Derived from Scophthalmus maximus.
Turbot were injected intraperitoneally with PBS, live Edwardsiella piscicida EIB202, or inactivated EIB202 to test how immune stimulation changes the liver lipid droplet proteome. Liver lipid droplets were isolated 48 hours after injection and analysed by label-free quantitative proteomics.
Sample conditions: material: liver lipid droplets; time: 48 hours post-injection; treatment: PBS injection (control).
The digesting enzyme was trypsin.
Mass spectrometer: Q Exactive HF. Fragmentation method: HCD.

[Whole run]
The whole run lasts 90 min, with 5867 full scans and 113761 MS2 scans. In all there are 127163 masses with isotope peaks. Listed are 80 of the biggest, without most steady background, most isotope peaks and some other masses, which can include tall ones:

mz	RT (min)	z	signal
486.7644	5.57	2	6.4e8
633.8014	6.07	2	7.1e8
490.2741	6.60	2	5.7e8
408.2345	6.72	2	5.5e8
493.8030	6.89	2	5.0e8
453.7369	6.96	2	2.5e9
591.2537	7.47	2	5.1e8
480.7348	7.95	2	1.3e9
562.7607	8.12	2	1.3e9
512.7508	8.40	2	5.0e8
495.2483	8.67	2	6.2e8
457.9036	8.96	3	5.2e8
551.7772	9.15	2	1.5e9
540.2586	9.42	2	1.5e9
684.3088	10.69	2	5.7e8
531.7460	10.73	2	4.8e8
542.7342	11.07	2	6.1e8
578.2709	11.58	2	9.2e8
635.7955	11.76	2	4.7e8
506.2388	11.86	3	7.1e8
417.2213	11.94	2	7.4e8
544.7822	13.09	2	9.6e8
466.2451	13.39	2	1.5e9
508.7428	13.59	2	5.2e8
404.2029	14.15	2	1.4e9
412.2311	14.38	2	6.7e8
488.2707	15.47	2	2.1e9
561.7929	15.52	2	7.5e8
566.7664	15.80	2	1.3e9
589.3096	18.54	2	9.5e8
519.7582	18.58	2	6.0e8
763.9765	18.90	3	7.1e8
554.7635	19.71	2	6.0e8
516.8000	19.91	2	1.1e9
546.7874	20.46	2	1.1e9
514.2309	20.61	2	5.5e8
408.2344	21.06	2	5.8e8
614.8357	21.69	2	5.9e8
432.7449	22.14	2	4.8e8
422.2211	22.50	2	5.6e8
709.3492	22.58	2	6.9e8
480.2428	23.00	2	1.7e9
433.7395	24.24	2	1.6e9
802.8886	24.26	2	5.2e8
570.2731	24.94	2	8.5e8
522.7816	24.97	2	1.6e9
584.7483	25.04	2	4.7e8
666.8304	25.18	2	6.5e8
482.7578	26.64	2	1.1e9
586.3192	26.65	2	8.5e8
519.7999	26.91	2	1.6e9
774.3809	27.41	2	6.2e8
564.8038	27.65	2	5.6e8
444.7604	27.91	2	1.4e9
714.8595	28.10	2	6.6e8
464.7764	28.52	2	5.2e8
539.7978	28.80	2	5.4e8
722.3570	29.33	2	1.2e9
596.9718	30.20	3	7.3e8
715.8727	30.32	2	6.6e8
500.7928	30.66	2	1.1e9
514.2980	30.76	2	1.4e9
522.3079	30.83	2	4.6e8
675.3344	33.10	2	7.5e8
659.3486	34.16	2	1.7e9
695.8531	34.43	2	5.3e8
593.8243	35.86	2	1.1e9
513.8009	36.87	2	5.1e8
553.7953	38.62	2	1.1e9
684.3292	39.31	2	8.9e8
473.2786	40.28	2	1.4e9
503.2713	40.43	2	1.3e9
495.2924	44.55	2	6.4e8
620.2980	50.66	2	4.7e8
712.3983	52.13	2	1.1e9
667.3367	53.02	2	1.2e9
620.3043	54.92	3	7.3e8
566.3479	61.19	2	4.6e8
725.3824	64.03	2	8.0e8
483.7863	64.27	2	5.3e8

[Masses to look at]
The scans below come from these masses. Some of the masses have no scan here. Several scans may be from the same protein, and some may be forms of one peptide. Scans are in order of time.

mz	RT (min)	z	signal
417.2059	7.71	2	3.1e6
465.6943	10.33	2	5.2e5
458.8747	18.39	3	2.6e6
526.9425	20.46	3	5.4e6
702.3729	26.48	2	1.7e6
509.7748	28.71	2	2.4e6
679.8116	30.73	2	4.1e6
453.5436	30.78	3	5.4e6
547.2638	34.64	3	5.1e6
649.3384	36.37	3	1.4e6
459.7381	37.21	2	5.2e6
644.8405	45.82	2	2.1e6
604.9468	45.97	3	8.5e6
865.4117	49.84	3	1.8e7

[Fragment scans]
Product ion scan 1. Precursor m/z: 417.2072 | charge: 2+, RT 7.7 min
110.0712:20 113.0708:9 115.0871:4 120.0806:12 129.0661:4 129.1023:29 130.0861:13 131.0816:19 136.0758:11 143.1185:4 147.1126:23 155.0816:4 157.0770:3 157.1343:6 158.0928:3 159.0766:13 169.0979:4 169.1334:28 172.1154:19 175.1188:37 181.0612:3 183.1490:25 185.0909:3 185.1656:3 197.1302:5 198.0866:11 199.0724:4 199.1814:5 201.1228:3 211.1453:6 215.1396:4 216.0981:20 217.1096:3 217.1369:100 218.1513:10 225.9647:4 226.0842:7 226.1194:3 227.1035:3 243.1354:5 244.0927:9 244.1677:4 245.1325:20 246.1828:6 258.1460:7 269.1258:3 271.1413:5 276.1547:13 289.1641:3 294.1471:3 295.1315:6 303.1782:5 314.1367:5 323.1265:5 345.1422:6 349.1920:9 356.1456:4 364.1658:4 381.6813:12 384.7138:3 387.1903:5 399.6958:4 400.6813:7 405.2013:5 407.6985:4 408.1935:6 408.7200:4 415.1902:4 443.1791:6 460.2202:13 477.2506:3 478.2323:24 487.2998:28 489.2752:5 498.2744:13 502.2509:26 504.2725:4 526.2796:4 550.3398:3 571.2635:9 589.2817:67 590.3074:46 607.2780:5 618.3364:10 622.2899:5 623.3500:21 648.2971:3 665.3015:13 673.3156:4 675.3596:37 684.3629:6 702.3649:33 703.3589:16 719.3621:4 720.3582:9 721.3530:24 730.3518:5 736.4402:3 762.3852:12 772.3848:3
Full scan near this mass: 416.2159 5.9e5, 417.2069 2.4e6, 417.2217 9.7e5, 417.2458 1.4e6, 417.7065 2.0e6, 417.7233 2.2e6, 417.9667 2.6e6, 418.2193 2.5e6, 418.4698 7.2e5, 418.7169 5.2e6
Annotated peaks: a2 217.1369, y5 589.2817, y6 702.3649, y1-H2O 129.1023, y4 502.2509, y1 147.1126, b2 245.1325, y2 276.1547, y1-NH3 130.0861, y2-H2O 258.1460, internal-SPEE 443.1791, y3 405.2013, internal-SPE 314.1367, y3-H2O 387.1903, internal-PEE 356.1456
Candidate: MLSPEEK
Match probability: 99%
From: Transcription factor A, mitochondrial (F2P81_021900, A0A2U9CLW0)

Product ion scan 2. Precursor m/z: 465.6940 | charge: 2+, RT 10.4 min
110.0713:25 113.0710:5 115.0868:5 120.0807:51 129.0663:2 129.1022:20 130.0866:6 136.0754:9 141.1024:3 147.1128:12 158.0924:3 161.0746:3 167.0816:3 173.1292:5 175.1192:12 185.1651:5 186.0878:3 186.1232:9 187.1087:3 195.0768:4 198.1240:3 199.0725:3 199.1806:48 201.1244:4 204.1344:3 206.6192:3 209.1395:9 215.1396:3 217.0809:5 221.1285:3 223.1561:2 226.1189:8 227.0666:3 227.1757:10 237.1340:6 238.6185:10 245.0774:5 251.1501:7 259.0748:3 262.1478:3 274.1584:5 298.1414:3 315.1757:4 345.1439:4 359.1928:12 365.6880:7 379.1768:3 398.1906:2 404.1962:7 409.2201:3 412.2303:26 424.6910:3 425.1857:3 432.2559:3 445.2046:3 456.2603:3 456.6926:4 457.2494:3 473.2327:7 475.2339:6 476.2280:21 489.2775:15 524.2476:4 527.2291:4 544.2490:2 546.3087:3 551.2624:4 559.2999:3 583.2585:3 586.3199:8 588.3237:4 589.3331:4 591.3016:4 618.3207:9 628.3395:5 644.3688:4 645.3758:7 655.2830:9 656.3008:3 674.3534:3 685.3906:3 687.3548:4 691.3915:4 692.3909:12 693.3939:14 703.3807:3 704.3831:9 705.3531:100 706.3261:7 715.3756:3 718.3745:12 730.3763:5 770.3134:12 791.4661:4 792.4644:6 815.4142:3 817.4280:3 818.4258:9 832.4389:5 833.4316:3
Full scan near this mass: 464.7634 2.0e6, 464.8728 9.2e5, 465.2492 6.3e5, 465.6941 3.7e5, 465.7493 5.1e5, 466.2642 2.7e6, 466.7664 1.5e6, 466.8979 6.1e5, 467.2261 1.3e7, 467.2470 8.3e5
Annotated peaks: immonium F 120.0807, y1 175.1192, y5 655.2830, parent-H2O++ 456.6926, y4 524.2476, y3 409.2201, y2 262.1478, b2-NH3 259.0748, y1-NH3 158.0924
Candidate: QM[+15.9949]MDFSR
Match probability: 85%
From: Transport and Golgi organization protein 1 homolog (SMAX5B_019580, A0A2U9CVM7)
Another precursor seems to contribute: EDVLNPDK (2+, m/z 465.23): y1 147.1128, b2 245.0774, y3 359.1928, y4 473.2327, y5 586.3199, y6 685.3906

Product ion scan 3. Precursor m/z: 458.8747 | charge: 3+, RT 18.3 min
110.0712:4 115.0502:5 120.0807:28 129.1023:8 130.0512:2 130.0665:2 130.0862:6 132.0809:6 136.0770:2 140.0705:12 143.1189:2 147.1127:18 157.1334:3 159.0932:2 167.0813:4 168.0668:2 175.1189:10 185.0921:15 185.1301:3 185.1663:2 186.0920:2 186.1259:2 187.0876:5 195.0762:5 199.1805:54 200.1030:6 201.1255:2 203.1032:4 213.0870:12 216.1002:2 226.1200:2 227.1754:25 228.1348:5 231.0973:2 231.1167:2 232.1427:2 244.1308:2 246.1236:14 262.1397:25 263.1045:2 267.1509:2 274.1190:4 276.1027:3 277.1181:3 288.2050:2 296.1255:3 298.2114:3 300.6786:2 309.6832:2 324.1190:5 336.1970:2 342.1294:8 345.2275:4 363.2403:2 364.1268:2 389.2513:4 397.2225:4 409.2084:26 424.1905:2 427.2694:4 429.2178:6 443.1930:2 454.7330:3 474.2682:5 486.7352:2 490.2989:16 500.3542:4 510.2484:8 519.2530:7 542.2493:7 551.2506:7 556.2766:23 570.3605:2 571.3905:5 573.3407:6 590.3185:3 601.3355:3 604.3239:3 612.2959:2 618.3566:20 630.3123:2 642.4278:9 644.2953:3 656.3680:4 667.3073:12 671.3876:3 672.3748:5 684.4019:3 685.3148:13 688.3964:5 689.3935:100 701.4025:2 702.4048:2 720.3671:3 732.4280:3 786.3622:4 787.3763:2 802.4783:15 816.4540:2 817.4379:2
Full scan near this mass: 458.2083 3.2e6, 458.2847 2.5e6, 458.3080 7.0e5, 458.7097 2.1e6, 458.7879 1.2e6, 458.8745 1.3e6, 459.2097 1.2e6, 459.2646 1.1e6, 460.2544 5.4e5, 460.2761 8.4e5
Annotated peaks: a2 246.1236, y1 175.1189, y9-H2O++ 542.2493, y9++ 551.2506, y9-CH4SO++ 519.2530, y5 573.3407, y7++ 429.2178, y4 474.2682, b2 274.1190, immonium H 110.0712, y3 345.2275, y7-CH4SO++ 397.2225, y6 720.3671, y10++ 644.2953, y8-CH4SO++ 454.7330, y8++ 486.7352, immonium W 159.0932, y2 232.1427, y10-CH4SO++ 612.2959
Candidate: SWEDHM[+15.9949]VEIGR
Match probability: 90%
From: Transcription factor A, mitochondrial (F2P81_021900, A0A2U9CLW0)
Another precursor seems to contribute: LLAQTTLR (2+, m/z 458.28): b2 227.1754, y2 288.2050, b3 298.2114, y3 389.2513, y4 490.2989, y5 618.3566, y6 689.3935, y7 802.4783

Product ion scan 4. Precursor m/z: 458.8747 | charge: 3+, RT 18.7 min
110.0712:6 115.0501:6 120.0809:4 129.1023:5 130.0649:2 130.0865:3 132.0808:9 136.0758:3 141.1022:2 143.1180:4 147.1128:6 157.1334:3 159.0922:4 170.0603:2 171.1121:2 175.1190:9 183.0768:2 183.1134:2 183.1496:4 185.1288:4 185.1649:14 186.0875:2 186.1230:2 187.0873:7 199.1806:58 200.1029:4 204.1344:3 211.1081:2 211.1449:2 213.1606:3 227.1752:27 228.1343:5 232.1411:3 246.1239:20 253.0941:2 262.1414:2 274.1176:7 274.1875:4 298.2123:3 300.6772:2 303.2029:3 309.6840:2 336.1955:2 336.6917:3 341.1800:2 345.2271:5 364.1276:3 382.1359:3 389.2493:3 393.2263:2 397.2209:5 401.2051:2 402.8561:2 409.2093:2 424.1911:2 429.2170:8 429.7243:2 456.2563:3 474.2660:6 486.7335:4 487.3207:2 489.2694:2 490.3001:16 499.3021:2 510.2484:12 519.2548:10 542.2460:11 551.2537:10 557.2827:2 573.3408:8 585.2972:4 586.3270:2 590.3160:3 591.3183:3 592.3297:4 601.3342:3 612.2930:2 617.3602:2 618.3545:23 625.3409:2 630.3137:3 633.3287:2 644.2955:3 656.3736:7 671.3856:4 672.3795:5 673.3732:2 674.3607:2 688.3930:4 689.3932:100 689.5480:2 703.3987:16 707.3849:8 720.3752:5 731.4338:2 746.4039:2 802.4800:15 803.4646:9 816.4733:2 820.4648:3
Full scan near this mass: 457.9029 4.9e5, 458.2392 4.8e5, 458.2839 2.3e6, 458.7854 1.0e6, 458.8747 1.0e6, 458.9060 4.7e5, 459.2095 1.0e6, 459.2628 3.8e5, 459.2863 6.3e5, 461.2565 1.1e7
The same precursor as scan 3 and at about the same time. Recurring here: scan 3's y3, y4, y5, y6, y7++, y8++, y9++ and y10++.
Annotated peaks: a2 246.1239, y9-H2O++ 542.2460, y9-CH4SO++ 519.2548, y9++ 551.2537, y1 175.1190, y7++ 429.2170, y5 573.3408, y6-CH4SO 656.3736, b2 274.1176, y4 474.2660, immonium H 110.0712, y3 345.2271, y6 720.3752, y7-CH4SO++ 397.2209, y8++ 486.7335, immonium W 159.0922, y10++ 644.2955, y2 232.1411, y4-H2O 456.2563, y10-CH4SO++ 612.2930
Candidate: SWEDHM[+15.9949]VEIGR
Match probability: 99%
From: Transcription factor A, mitochondrial (F2P81_021900, A0A2U9CLW0)
Another precursor seems to contribute: LLAQTTLR (2+, m/z 458.28): b2 227.1752, b3 298.2123, y3 389.2493, y4 490.3001, y5 618.3545, y6 689.3932, y7 802.4800

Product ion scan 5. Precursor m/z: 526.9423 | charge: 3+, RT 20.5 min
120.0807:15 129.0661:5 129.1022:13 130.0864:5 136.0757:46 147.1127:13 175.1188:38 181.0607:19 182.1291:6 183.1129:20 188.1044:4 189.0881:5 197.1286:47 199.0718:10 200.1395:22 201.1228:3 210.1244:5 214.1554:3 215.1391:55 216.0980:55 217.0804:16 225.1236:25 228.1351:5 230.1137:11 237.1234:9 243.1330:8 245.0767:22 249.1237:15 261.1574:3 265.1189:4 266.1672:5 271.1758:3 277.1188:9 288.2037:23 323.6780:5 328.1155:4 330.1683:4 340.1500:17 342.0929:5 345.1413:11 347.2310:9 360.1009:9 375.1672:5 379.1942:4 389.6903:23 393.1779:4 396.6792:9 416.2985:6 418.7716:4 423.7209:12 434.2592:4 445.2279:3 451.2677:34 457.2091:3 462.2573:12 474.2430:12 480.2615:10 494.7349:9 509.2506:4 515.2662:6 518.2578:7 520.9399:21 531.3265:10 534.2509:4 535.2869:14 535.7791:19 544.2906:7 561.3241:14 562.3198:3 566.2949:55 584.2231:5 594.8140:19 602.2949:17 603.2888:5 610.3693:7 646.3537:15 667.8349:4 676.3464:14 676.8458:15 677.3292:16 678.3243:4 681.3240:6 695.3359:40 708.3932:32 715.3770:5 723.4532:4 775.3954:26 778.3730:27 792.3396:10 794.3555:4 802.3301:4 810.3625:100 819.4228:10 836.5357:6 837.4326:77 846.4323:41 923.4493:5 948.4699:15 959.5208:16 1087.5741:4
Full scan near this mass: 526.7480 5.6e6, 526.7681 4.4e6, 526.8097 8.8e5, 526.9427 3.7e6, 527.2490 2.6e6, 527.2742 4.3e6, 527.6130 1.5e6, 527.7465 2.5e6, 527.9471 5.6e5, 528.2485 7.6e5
Annotated peaks: immonium Y 136.0757, y7 846.4323, y1 175.1188, y6 775.3954, y2 288.2037, a2 200.1395, parent-H2O+++ 520.9399, y10++ 594.8140, y9-NH3++ 535.7791, b5-H2O 602.2949, y8 959.5208, y11++ isotope 676.8458, y5 646.3537, y11++ 676.3464, y9-H2O++ 535.2869, y7++ 423.7209, y8++ 480.2615, y4 531.3265, y9++ 544.2906, y3 416.2985, b6-H2O 715.3770, y5++ 323.6780, y4++ 266.1672, internal-YTQ-H2O 375.1672, b2-H2O 210.1244, b2 228.1351, internal-YTQ 393.1779, y11-NH3++ 667.8349, y9 1087.5741, y6-H2O++ 379.1942, y2-NH3 271.1758
Candidate: QVYTQLAEDDKIR
Match probability: 99%
From: Transcription factor A, mitochondrial (F2P81_021900, A0A2U9CLW0)
Another precursor seems to contribute: SQEFVDSIK (2+, m/z 526.77): y1 147.1127, b2 216.0980, b3 345.1413, y3 347.2310, y4 462.2573, y5 561.3241, y6 708.3932, y7 837.4326

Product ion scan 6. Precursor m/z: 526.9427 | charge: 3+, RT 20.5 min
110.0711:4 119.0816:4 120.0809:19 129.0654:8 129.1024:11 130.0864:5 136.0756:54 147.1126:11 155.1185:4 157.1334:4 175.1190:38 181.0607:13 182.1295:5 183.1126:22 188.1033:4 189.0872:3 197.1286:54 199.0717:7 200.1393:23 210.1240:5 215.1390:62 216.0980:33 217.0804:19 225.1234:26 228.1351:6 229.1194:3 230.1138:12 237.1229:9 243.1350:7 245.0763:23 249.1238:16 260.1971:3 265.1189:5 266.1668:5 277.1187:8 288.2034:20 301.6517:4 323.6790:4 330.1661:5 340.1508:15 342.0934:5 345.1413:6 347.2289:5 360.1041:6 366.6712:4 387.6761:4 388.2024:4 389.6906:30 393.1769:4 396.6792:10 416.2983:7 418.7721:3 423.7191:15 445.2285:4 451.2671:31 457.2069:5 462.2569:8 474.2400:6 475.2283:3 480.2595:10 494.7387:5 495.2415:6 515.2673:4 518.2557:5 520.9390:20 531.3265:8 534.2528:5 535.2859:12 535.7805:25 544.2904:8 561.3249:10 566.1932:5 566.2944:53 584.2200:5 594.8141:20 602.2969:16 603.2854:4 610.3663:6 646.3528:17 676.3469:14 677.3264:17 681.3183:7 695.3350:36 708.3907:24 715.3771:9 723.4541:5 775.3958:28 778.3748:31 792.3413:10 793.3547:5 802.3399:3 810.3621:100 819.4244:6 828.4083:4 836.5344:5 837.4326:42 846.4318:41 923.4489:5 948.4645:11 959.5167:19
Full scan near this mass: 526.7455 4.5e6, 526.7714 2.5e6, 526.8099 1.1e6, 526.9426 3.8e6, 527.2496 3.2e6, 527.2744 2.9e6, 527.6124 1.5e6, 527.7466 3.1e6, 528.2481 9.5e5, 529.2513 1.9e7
The same precursor as scan 5 and at about the same time. Recurring here: scan 5's y6, y7, y7++, y8, y8++, y9++, y10++ and y11++.
Annotated peaks: immonium Y 136.0756, y7 846.4318, y1 175.1190, y6 775.3958, y9-NH3++ 535.7805, a2 200.1393, y10++ 594.8141, y2 288.2034, parent-H2O+++ 520.9390, y8 959.5167, y5 646.3528, b5-H2O 602.2969, y7++ 423.7191, y11++ 676.3469, y9-H2O++ 535.2859, y8++ 480.2595, b6-H2O 715.3771, y9++ 544.2904, y4 531.3265, y3 416.2983, b4-H2O 474.2400, internal-EDD 360.1041, b2 228.1351, y4++ 266.1668, b2-H2O 210.1240, internal-EDD-H2O 342.0934, y5++ 323.6790, y6++ 388.2024, internal-YTQ 393.1769
Candidate: QVYTQLAEDDKIR
Match probability: 99%
From: Transcription factor A, mitochondrial (F2P81_021900, A0A2U9CLW0)
Another precursor seems to contribute: SQEFVDSIK (2+, m/z 526.77): y1 147.1126, b2 216.0980, y2 260.1971, b3 345.1413, y3 347.2289, y4 462.2569, y5 561.3249, y6 708.3907, y7 837.4326

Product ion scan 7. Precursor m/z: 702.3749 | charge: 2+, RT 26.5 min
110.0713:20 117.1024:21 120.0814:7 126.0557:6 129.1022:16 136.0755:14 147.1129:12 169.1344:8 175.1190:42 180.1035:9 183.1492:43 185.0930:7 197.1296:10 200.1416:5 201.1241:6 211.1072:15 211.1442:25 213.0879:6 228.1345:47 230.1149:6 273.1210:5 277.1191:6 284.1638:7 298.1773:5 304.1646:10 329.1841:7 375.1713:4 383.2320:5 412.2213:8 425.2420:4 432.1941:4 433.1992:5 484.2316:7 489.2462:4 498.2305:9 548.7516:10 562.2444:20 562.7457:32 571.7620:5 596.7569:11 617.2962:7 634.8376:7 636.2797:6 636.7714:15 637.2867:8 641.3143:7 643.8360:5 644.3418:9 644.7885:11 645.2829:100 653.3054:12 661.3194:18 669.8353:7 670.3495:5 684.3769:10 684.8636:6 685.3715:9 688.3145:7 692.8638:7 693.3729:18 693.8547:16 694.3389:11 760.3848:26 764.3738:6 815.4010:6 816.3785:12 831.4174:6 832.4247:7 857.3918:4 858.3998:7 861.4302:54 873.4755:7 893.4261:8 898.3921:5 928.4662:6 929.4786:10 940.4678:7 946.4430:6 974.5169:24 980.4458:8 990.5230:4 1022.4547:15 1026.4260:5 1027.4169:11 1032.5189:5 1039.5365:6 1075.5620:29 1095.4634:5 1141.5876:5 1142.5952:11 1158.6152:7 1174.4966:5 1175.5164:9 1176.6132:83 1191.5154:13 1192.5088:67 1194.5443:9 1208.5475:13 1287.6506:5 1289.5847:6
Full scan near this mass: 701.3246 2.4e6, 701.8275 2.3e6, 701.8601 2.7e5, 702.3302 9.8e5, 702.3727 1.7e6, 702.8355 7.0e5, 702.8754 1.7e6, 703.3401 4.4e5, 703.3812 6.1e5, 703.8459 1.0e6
Annotated peaks: y10 1176.6132, y7 861.4302, b2 228.1345, y1 175.1190, y9 1075.5620, y6 760.3848, y8 974.5169, y4 562.2444, y5 661.3194, parent-H2O++ 693.3729, parent-NH3++ 693.8547, b2-NH3 211.1072, y2 304.1646, b4-H2O 412.2213, b3 329.1841, y10-H2O 1158.6152, y11-H2O++ 643.8360, y3 433.1992, a2 200.1416, y11-NH3 1287.6506
Candidate: VQTTLTVVEEER
Match probability: 99%
From: Transport and Golgi organization protein 1 homolog (SMAX5B_019580, A0A2U9CVM7)

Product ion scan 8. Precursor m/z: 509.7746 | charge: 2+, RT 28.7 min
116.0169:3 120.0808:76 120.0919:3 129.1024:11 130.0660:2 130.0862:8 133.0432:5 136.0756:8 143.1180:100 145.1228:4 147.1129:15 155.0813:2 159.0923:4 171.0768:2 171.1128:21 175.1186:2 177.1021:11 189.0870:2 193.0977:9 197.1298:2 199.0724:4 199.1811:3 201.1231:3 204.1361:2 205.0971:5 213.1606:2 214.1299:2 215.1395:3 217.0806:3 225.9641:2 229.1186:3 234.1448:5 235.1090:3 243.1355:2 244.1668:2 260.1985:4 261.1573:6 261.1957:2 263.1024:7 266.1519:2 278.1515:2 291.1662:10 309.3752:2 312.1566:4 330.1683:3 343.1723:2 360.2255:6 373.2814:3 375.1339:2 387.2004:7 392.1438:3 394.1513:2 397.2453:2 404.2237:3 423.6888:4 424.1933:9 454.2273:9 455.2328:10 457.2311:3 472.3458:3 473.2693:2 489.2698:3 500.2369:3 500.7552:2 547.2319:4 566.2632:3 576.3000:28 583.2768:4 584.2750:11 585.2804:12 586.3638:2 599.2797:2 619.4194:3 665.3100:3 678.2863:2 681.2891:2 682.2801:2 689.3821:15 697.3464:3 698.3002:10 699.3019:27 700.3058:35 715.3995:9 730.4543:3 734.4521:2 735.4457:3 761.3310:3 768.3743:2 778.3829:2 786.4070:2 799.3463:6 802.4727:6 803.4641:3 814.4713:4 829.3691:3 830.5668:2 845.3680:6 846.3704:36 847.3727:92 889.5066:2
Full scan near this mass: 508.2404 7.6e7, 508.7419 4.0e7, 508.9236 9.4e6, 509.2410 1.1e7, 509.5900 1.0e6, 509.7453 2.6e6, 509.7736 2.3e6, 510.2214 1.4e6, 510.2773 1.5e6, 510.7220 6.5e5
Annotated peaks: y6 576.3000, y1 147.1129, y7 689.3821, y1-H2O 129.1024, y1-NH3 130.0862, y8 802.4727, y4 360.2255, y3 261.1573, b3-H2O 312.1566, b2-H2O 199.0724, b3 330.1683, b2 217.0806, y5 489.2698, a2 189.0870, y9 889.5066, y2 204.1361
Candidate: ESLLSEVGGK
Match probability: 90%
From: Transport and Golgi organization protein 1 homolog (SMAX5B_019580, A0A2U9CVM7)
Another precursor seems to contribute: GLFDEYGSK (2+, m/z 508.24): b2 171.1128, y2 234.1448, y3 291.1662, y5 583.2768, y6 698.3002, y7 845.3680

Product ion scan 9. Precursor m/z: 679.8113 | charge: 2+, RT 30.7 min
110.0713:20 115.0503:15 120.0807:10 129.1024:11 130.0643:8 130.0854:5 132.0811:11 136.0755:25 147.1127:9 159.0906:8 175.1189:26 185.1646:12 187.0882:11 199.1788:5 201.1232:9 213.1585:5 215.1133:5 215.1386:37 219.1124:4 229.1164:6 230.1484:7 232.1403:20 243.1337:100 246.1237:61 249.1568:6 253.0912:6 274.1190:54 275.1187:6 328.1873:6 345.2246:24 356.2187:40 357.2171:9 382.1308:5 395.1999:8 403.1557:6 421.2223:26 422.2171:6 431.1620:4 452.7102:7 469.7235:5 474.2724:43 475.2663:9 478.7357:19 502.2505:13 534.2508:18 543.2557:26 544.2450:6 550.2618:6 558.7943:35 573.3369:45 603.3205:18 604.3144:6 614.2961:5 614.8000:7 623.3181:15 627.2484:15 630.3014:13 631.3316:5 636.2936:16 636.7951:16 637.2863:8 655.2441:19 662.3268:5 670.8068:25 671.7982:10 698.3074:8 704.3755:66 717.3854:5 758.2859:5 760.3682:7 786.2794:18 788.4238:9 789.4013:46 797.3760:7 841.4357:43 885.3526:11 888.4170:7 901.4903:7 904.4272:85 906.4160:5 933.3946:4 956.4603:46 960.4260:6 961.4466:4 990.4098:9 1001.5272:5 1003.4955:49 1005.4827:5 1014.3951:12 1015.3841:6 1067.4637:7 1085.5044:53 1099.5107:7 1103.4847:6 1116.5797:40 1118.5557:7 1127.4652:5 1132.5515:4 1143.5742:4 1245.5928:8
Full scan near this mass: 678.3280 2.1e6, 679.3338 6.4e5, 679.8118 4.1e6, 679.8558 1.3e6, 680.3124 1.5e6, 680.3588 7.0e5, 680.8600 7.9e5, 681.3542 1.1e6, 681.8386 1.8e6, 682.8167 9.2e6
Relative to scan 3, this peptide measures about 15.99 Da lighter. The peaks in common include that scan's b2, y1, y2, y3, y4 and y5. Moved by the same mass, divided by the ion's charge: that scan's y6 to 704.3755, y7++ to 421.2223, y8++ to 478.7357, y9++ to 543.2557, y10++ to 636.2936.
Annotated peaks: internal-EI 243.1337, y6 704.3755, a2 246.1237, b2 274.1190, y9 1085.5044, y8 956.4603, y5 573.3369, y7 841.4357, y4 474.2724, internal-EI-CO 215.1386, y1 175.1189, y9++ 543.2557, y7++ 421.2223, parent-H2O++ 670.8068, y3 345.2246, y2 232.1403, immonium H 110.0713, b5 655.2441, y8++ 478.7357, y9-H2O++ 534.2508, b6 786.2794, y10++ isotope 636.7951, y10++ 636.2936, a5 627.2484, b8 1014.3951, b7 885.3526, internal-VE-CO 201.1232, immonium W 159.0906, internal-VE 229.1164, internal-DH 253.0912, b3 403.1557, y2-NH3 215.1133, b9 1127.4652, y8-H2O++ 469.7235
Candidate: SWEDHMVEIGR
Match probability: 99%
From: Transcription factor A, mitochondrial (F2P81_021900, A0A2U9CLW0)

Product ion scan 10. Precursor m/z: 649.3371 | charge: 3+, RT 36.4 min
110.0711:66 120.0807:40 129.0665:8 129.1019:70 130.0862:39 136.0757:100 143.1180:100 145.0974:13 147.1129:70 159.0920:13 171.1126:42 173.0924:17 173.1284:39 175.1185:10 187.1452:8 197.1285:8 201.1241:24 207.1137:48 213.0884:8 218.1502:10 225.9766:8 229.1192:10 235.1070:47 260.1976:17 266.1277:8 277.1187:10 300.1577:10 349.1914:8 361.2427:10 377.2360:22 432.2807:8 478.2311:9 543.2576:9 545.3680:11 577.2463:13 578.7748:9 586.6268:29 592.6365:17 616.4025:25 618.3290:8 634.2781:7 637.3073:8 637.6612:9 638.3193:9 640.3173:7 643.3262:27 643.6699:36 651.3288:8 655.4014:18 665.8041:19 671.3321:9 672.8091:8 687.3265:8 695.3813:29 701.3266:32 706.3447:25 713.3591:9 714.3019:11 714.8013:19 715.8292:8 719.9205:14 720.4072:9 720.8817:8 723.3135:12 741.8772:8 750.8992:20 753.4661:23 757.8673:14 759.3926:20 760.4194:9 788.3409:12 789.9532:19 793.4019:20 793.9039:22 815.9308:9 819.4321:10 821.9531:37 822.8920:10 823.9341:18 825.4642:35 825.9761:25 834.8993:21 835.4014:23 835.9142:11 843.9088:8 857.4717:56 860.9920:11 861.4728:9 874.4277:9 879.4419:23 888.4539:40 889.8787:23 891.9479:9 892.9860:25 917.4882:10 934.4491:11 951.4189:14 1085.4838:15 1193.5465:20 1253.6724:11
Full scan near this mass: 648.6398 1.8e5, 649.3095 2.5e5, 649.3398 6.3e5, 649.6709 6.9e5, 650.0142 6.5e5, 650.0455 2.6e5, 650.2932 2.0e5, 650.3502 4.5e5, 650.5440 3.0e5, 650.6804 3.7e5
Annotated peaks: a2 143.1180, y1-H2O 129.1019, y1 147.1129, immonium H 110.0711, b2 171.1126, y15++ 888.4539, y1-NH3 130.0862, parent-NH3+++ 643.6699, b12++ 701.3266, y12++ 695.3813, parent-H2O+++ 643.3262, y6 616.4025, b15-NH3++ 835.4014, y15-H2O++ 879.4419, y7 753.4661, y7++ 377.2360, b15-H2O++ 834.8993, b10 1193.5465, y13-NH3++ 750.8992, b11++ 665.8041, y14++ 823.9341, y15+++ 592.6365, y2 260.1976, internal-AT 173.0924, b8 951.4189, b13++ 757.8673, internal-AT-CO 145.0974, y5 545.3680, y3 361.2427, b3 300.1577, b16-NH3++ 891.9479, y4 432.2807, internal-QH 266.1277, y11-NH3++ 618.3290, b15++ 843.9088
Candidate: GLEEQHQELEHAIATLK
Match probability: 99%
From: Transport and Golgi organization protein 1 homolog (SMAX5B_019580, A0A2U9CVM7)
Another precursor seems to contribute: NYQHHNYSHYTFADLDLEMAK (4+, m/z 650.04): y2 218.1502, y3 349.1914, y4 478.2311, y6 706.3447, y7 819.4321

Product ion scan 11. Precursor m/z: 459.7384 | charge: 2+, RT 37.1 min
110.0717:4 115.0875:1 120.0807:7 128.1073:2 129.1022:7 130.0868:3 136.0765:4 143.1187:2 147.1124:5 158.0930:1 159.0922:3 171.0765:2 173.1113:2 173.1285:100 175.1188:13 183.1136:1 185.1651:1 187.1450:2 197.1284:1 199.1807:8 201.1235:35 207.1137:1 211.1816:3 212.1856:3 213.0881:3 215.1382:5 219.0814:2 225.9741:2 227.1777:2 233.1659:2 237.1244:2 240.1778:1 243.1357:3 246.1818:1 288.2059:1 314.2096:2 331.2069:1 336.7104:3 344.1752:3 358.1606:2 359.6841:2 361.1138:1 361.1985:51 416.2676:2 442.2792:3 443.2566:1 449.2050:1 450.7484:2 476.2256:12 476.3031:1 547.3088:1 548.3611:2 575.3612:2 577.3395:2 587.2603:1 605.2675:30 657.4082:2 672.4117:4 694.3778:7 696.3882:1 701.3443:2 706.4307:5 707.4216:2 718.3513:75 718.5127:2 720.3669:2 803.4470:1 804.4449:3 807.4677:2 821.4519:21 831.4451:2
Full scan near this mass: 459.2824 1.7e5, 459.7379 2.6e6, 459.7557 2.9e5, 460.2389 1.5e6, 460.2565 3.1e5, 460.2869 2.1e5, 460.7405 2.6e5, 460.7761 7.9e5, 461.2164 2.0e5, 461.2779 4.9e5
Annotated peaks: a2 173.1285, y5 718.3513, y2 361.1985, b2 201.1235, y4 605.2675, y1 175.1188, y3 476.2256, internal-LL-CO 199.1807, internal-LE-CO 215.1382, internal-LE 243.1357, immonium W 159.0922, y2-NH3 344.1752, y5++ 359.6841, internal-LL 227.1777, y6 831.4451, internal-LED 358.1606, b3 314.2096, y1-NH3 158.0930, y4-H2O 587.2603, b2-H2O 183.1136
Candidate: SLLEDWR
Match probability: 99%
From: Transcription factor A, mitochondrial (F2P81_021900, A0A2U9CLW0)

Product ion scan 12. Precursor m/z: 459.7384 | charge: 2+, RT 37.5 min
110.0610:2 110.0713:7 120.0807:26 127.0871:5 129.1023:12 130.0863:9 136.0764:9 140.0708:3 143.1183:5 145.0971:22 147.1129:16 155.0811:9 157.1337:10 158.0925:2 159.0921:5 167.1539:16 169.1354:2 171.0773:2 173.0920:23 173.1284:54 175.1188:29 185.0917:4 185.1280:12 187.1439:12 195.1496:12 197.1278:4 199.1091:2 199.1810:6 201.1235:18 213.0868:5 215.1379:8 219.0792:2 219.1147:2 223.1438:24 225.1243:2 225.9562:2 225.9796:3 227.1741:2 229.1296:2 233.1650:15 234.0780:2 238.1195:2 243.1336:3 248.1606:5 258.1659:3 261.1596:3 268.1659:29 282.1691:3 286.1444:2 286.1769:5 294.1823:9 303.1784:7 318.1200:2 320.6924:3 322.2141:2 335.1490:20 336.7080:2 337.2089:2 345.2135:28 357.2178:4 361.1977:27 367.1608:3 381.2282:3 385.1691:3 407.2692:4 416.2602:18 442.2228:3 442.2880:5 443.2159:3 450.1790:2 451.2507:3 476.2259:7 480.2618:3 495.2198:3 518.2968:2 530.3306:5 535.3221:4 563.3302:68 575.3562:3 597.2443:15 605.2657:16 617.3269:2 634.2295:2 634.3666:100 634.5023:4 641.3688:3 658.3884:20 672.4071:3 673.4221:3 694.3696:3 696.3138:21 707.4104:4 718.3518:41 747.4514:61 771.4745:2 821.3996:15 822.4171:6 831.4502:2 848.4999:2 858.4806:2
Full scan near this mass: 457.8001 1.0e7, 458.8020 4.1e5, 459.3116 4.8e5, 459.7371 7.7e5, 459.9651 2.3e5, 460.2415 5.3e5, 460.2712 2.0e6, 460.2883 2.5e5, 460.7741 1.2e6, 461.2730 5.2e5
The same precursor as scan 11 and at about the same time. Shared peaks include that scan's b2, y1, y2, y3, y4 and y5.
Annotated peaks: a2 173.1284, y5 718.3518, y1 175.1188, y2 361.1977, b2 201.1235, y4 605.2657, y3 476.2259, immonium W 159.0921, y1-NH3 158.0925
Candidate: SLLEDWR
Match probability: 98%
From: Transcription factor A, mitochondrial (F2P81_021900, A0A2U9CLW0)
Another precursor seems to contribute: ATLAFLQR (2+, m/z 460.27): b2 173.0920, b3 286.1769, y2 303.1784, y3 416.2602, y4 563.3302, y5 634.3666, y6 747.4514, y7 848.4999

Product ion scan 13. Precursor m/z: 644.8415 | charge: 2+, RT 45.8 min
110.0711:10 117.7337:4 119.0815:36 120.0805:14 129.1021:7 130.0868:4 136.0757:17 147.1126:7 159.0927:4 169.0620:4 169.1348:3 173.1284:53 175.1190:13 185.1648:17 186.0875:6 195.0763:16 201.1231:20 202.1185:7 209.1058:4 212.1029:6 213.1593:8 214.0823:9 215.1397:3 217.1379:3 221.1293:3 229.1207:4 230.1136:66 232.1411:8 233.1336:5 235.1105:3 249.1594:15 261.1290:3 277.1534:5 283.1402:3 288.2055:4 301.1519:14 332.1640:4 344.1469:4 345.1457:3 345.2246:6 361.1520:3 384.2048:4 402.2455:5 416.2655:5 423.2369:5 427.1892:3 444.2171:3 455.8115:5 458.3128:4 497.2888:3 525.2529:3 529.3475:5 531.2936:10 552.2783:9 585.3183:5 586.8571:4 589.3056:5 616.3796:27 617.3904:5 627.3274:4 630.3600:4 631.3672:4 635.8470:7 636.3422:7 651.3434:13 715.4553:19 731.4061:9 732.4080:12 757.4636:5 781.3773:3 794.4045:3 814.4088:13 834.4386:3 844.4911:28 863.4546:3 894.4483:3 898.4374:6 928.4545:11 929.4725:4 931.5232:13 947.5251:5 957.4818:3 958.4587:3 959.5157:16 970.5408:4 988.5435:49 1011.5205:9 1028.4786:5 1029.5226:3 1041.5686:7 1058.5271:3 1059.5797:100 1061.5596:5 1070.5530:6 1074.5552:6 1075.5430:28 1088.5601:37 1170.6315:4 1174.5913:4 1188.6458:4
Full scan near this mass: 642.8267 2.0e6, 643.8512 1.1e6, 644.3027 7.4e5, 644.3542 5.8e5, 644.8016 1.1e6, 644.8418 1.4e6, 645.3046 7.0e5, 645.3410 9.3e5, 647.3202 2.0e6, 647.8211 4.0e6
Annotated peaks: a2 173.1284, y9 1088.5601, y7 844.4911, b2 201.1231, y8 959.5157, y1 175.1190, y4 531.2936, parent-H2O++ 635.8470, y9-H2O 1070.5530, y10-H2O++ 585.3183, y6 757.4636, y3 416.2655, y2 288.2055, internal-VED 344.1469, b4-H2O 427.1892
Candidate: TVEDSLLDQIR
Match probability: 98%
From: Transport and Golgi organization protein 1 homolog (SMAX5B_019580, A0A2U9CVM7)
Another precursor seems to contribute: VLDDLTLDGVAR (2+, m/z 643.85): b2 213.1593, y3 345.2246, y4 402.2455, y6 630.3600, y7 731.4061

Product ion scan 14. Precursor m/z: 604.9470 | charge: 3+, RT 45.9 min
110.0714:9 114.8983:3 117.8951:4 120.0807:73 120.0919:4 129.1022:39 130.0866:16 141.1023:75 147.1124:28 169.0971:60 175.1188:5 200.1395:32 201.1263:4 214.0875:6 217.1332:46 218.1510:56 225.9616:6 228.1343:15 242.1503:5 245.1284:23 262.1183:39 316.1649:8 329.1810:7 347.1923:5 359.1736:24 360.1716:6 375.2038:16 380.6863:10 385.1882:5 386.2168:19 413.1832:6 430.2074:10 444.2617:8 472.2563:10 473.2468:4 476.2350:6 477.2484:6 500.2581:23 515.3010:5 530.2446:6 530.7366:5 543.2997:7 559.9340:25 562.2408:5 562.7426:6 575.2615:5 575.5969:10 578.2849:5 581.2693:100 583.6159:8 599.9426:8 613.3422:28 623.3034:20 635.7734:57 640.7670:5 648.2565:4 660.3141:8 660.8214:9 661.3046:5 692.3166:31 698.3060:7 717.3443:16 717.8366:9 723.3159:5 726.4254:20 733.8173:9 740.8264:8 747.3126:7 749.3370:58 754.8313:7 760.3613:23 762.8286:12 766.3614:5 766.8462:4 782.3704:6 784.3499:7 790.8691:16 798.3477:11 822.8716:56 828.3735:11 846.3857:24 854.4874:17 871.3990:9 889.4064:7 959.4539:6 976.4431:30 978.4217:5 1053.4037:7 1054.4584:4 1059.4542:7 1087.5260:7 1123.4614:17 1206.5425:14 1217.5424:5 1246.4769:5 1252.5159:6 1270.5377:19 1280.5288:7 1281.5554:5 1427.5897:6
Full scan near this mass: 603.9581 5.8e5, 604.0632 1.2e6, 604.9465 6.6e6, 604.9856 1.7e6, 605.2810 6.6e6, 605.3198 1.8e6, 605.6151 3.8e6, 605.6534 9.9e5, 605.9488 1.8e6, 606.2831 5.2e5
Annotated peaks: y14+++ 581.2693, a2 141.1023, immonium F 120.0807, b2 169.0971, y12++ 749.3370, y10++ 635.7734, y13++ 822.8716, y2 218.1510, internal-PF-CO 217.1332, y1-H2O 129.1022, internal-FN 262.1183, y2-H2O 200.1395, y11++ 692.3166, y8 976.4431, y1 147.1124, internal-PFN 359.1736, y6 760.3613, internal-PF 245.1284, y5 623.3034, y10 1270.5377, y9 1123.4614, y13-CH4SO++ 790.8691, internal-FNI 375.2038, y1-NH3 130.0866, internal-NI 228.1343, y10-CH4SO 1206.5425, b13++ 798.3477, internal-PFNI 472.2563, y6++ 380.6863, b4 430.2074, y11-CH4SO++ isotope 660.8214, y14++ 871.3990, immonium H 110.0714, b12++ 733.8173, b3 316.1649, y11-CH4SO++ 660.3141, parent-CH4SO+++ 583.6159, y12-NH3++ 740.8264, y7 889.4064, y3-H2O 329.1810, b5 543.2997, y10-H2O 1252.5159, y9++ isotope 562.7426, b4-NH3 413.1832, y4 476.2350, y9-CH4SO++ 530.2446, a5 515.3010, y3 347.1923, internal-PFNIFM[+15.9949] 766.3614, y9++ 562.2408, y2-NH3 201.1263
Candidate: APFNIFM[+15.9949]SEHFEEAK
Match probability: 99%
From: Transcription factor A, mitochondrial (F2P81_021900, A0A2U9CLW0)
Another precursor seems to contribute: VKDSDDSVIQLLNPNR (3+, m/z 604.99): y1 175.1188, y3 386.2168, y4 500.2581, y5 613.3422, y6 726.4254, b7 747.3126, b8 846.3857, y7 854.4874, b10 1087.5260

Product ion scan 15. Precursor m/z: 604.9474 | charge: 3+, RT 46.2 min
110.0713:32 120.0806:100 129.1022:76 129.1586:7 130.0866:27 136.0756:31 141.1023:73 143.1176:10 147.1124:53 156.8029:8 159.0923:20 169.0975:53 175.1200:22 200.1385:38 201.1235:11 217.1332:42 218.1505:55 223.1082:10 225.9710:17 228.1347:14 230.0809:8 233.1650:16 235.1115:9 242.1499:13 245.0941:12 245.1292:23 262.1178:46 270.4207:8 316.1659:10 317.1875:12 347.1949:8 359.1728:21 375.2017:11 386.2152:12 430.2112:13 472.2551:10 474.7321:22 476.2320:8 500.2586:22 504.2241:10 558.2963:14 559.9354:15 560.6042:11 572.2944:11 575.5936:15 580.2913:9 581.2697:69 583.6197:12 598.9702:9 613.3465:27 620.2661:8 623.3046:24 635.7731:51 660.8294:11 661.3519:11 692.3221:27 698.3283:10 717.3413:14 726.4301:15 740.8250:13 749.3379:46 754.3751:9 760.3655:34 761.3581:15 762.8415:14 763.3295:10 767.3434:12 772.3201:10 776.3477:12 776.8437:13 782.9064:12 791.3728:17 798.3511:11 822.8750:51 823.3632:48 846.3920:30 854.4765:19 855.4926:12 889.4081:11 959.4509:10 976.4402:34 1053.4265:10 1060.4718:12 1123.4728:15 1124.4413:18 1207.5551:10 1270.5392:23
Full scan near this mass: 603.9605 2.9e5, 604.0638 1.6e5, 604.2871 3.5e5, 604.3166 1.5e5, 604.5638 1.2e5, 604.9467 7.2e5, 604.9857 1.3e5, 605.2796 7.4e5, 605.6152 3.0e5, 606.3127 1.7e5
Same precursor as scan 14 and at about the same time. Recurring here: scan 14's y8, y9, y10, y10++, y11++, y12++, y13++ and y14+++.
Annotated peaks: immonium F 120.0806, y1-H2O 129.1022, a2 141.1023, y14+++ 581.2697, y2 218.1505, y1 147.1124, b2 169.0975, y13++ 822.8750, y10++ 635.7731, y12++ 749.3379, internal-FN 262.1178, internal-PF-CO 217.1332, y2-H2O 200.1385, y8 976.4402, y6 760.3655, immonium H 110.0713, y11++ 692.3221, y1-NH3 130.0866, y5 623.3046, internal-PF 245.1292, y10 1270.5392, internal-PFN 359.1728, y9 1123.4728, internal-NI 228.1347, y12-CH4SO++ 717.3413, b4 430.2112, y12-NH3++ 740.8250, parent-CH4SO+++ 583.6197, y7 889.4081, b13++ 798.3511, internal-FNI 375.2017, y2-NH3 201.1235, internal-PFNI 472.2551, b3 316.1659, y4 476.2320, y3 347.1949
Candidate: APFNIFM[+15.9949]SEHFEEAK
Match probability: 99%
From: Transcription factor A, mitochondrial (F2P81_021900, A0A2U9CLW0)
Another precursor seems to contribute: VKDSDDSVIQLLNPNR (3+, m/z 604.99): y1 175.1200, y3 386.2152, y4 500.2586, y5 613.3465, y6 726.4301, b8 846.3920

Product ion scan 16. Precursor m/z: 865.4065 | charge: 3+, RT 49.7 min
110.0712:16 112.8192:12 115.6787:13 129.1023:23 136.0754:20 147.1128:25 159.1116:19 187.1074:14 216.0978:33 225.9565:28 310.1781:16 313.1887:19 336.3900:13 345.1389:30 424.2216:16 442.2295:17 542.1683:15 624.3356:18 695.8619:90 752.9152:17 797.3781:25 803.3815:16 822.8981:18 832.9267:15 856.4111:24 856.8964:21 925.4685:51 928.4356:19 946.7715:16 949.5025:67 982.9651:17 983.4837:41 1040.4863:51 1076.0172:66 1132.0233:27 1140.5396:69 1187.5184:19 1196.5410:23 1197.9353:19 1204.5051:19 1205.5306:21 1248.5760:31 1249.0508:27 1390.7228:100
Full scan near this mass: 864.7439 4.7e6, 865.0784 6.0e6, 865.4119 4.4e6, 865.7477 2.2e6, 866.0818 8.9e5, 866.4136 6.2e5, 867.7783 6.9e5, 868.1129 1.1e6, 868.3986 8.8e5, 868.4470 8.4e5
Annotated peaks: y12 1390.7228, y12++ 695.8619, y19++ 1140.5396, y8 949.5025, y18++ 1076.0172, y17++ 1040.4863, y15++ 925.4685, internal-SQ 216.0978, internal-SQE 345.1389, y19-NH3++ 1132.0233, y1 147.1128, y1-H2O 129.1023, immonium Y 136.0754, b16++ 928.4356, a2 159.1116, internal-PSK 313.1887, b10 1204.5051, y5 624.3356, y16++ 982.9651, internal-PSKE 442.2295, y3 424.2216, y2 310.1781, y20+++ 803.3815, b2 187.1074
Candidate: VSQEADDWC[+57.0215]IPSKEPLDLSNYK
Match probability: 99%
From: Protein-serine/threonine kinase (SMAX5B_020650, A0A2U9CNE3)

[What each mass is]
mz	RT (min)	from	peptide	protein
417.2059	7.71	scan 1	MLSPEEK	Transcription factor A, mitochondrial (A0A2U9CLW0)
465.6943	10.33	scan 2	QM[+15.9949]MDFSR	Transport and Golgi organization protein 1 homolog (A0A2U9CVM7)
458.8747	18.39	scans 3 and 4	SWEDHM[+15.9949]VEIGR	Transcription factor A, mitochondrial (A0A2U9CLW0)
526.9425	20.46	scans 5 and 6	QVYTQLAEDDKIR	Transcription factor A, mitochondrial (A0A2U9CLW0)
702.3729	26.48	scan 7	VQTTLTVVEEER	Transport and Golgi organization protein 1 homolog (A0A2U9CVM7)
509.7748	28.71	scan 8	ESLLSEVGGK	Transport and Golgi organization protein 1 homolog (A0A2U9CVM7)
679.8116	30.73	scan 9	SWEDHMVEIGR	Transcription factor A, mitochondrial (A0A2U9CLW0)
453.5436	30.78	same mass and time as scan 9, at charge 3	SWEDHMVEIGR	Transcription factor A, mitochondrial (A0A2U9CLW0)
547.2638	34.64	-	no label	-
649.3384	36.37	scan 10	GLEEQHQELEHAIATLK	Transport and Golgi organization protein 1 homolog (A0A2U9CVM7)
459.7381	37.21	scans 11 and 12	SLLEDWR	Transcription factor A, mitochondrial (A0A2U9CLW0)
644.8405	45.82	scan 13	TVEDSLLDQIR	Transport and Golgi organization protein 1 homolog (A0A2U9CVM7)
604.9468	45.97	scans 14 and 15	APFNIFM[+15.9949]SEHFEEAK	Transcription factor A, mitochondrial (A0A2U9CLW0)
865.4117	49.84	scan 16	VSQEADDWC[+57.0215]IPSKEPLDLSNYK	Protein-serine/threonine kinase (A0A2U9CNE3)

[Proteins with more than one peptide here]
- Scans 1, 3, 4, 5, 6, 9, 11, 12, 14 and 15: 5 peptides of Transcription factor A, mitochondrial (F2P81_021900, A0A2U9CLW0). These scans cover residues 97-103, 167-181, 191-197, 205-217 and 224-234 of its 295 residues.
- Scans 2, 7, 8, 10 and 13: 5 peptides of Transport and Golgi organization protein 1 homolog (SMAX5B_019580, A0A2U9CVM7). These scans cover residues 595-605, 1272-1290, 1306-1322 and 1368-1377 of its 1677 residues.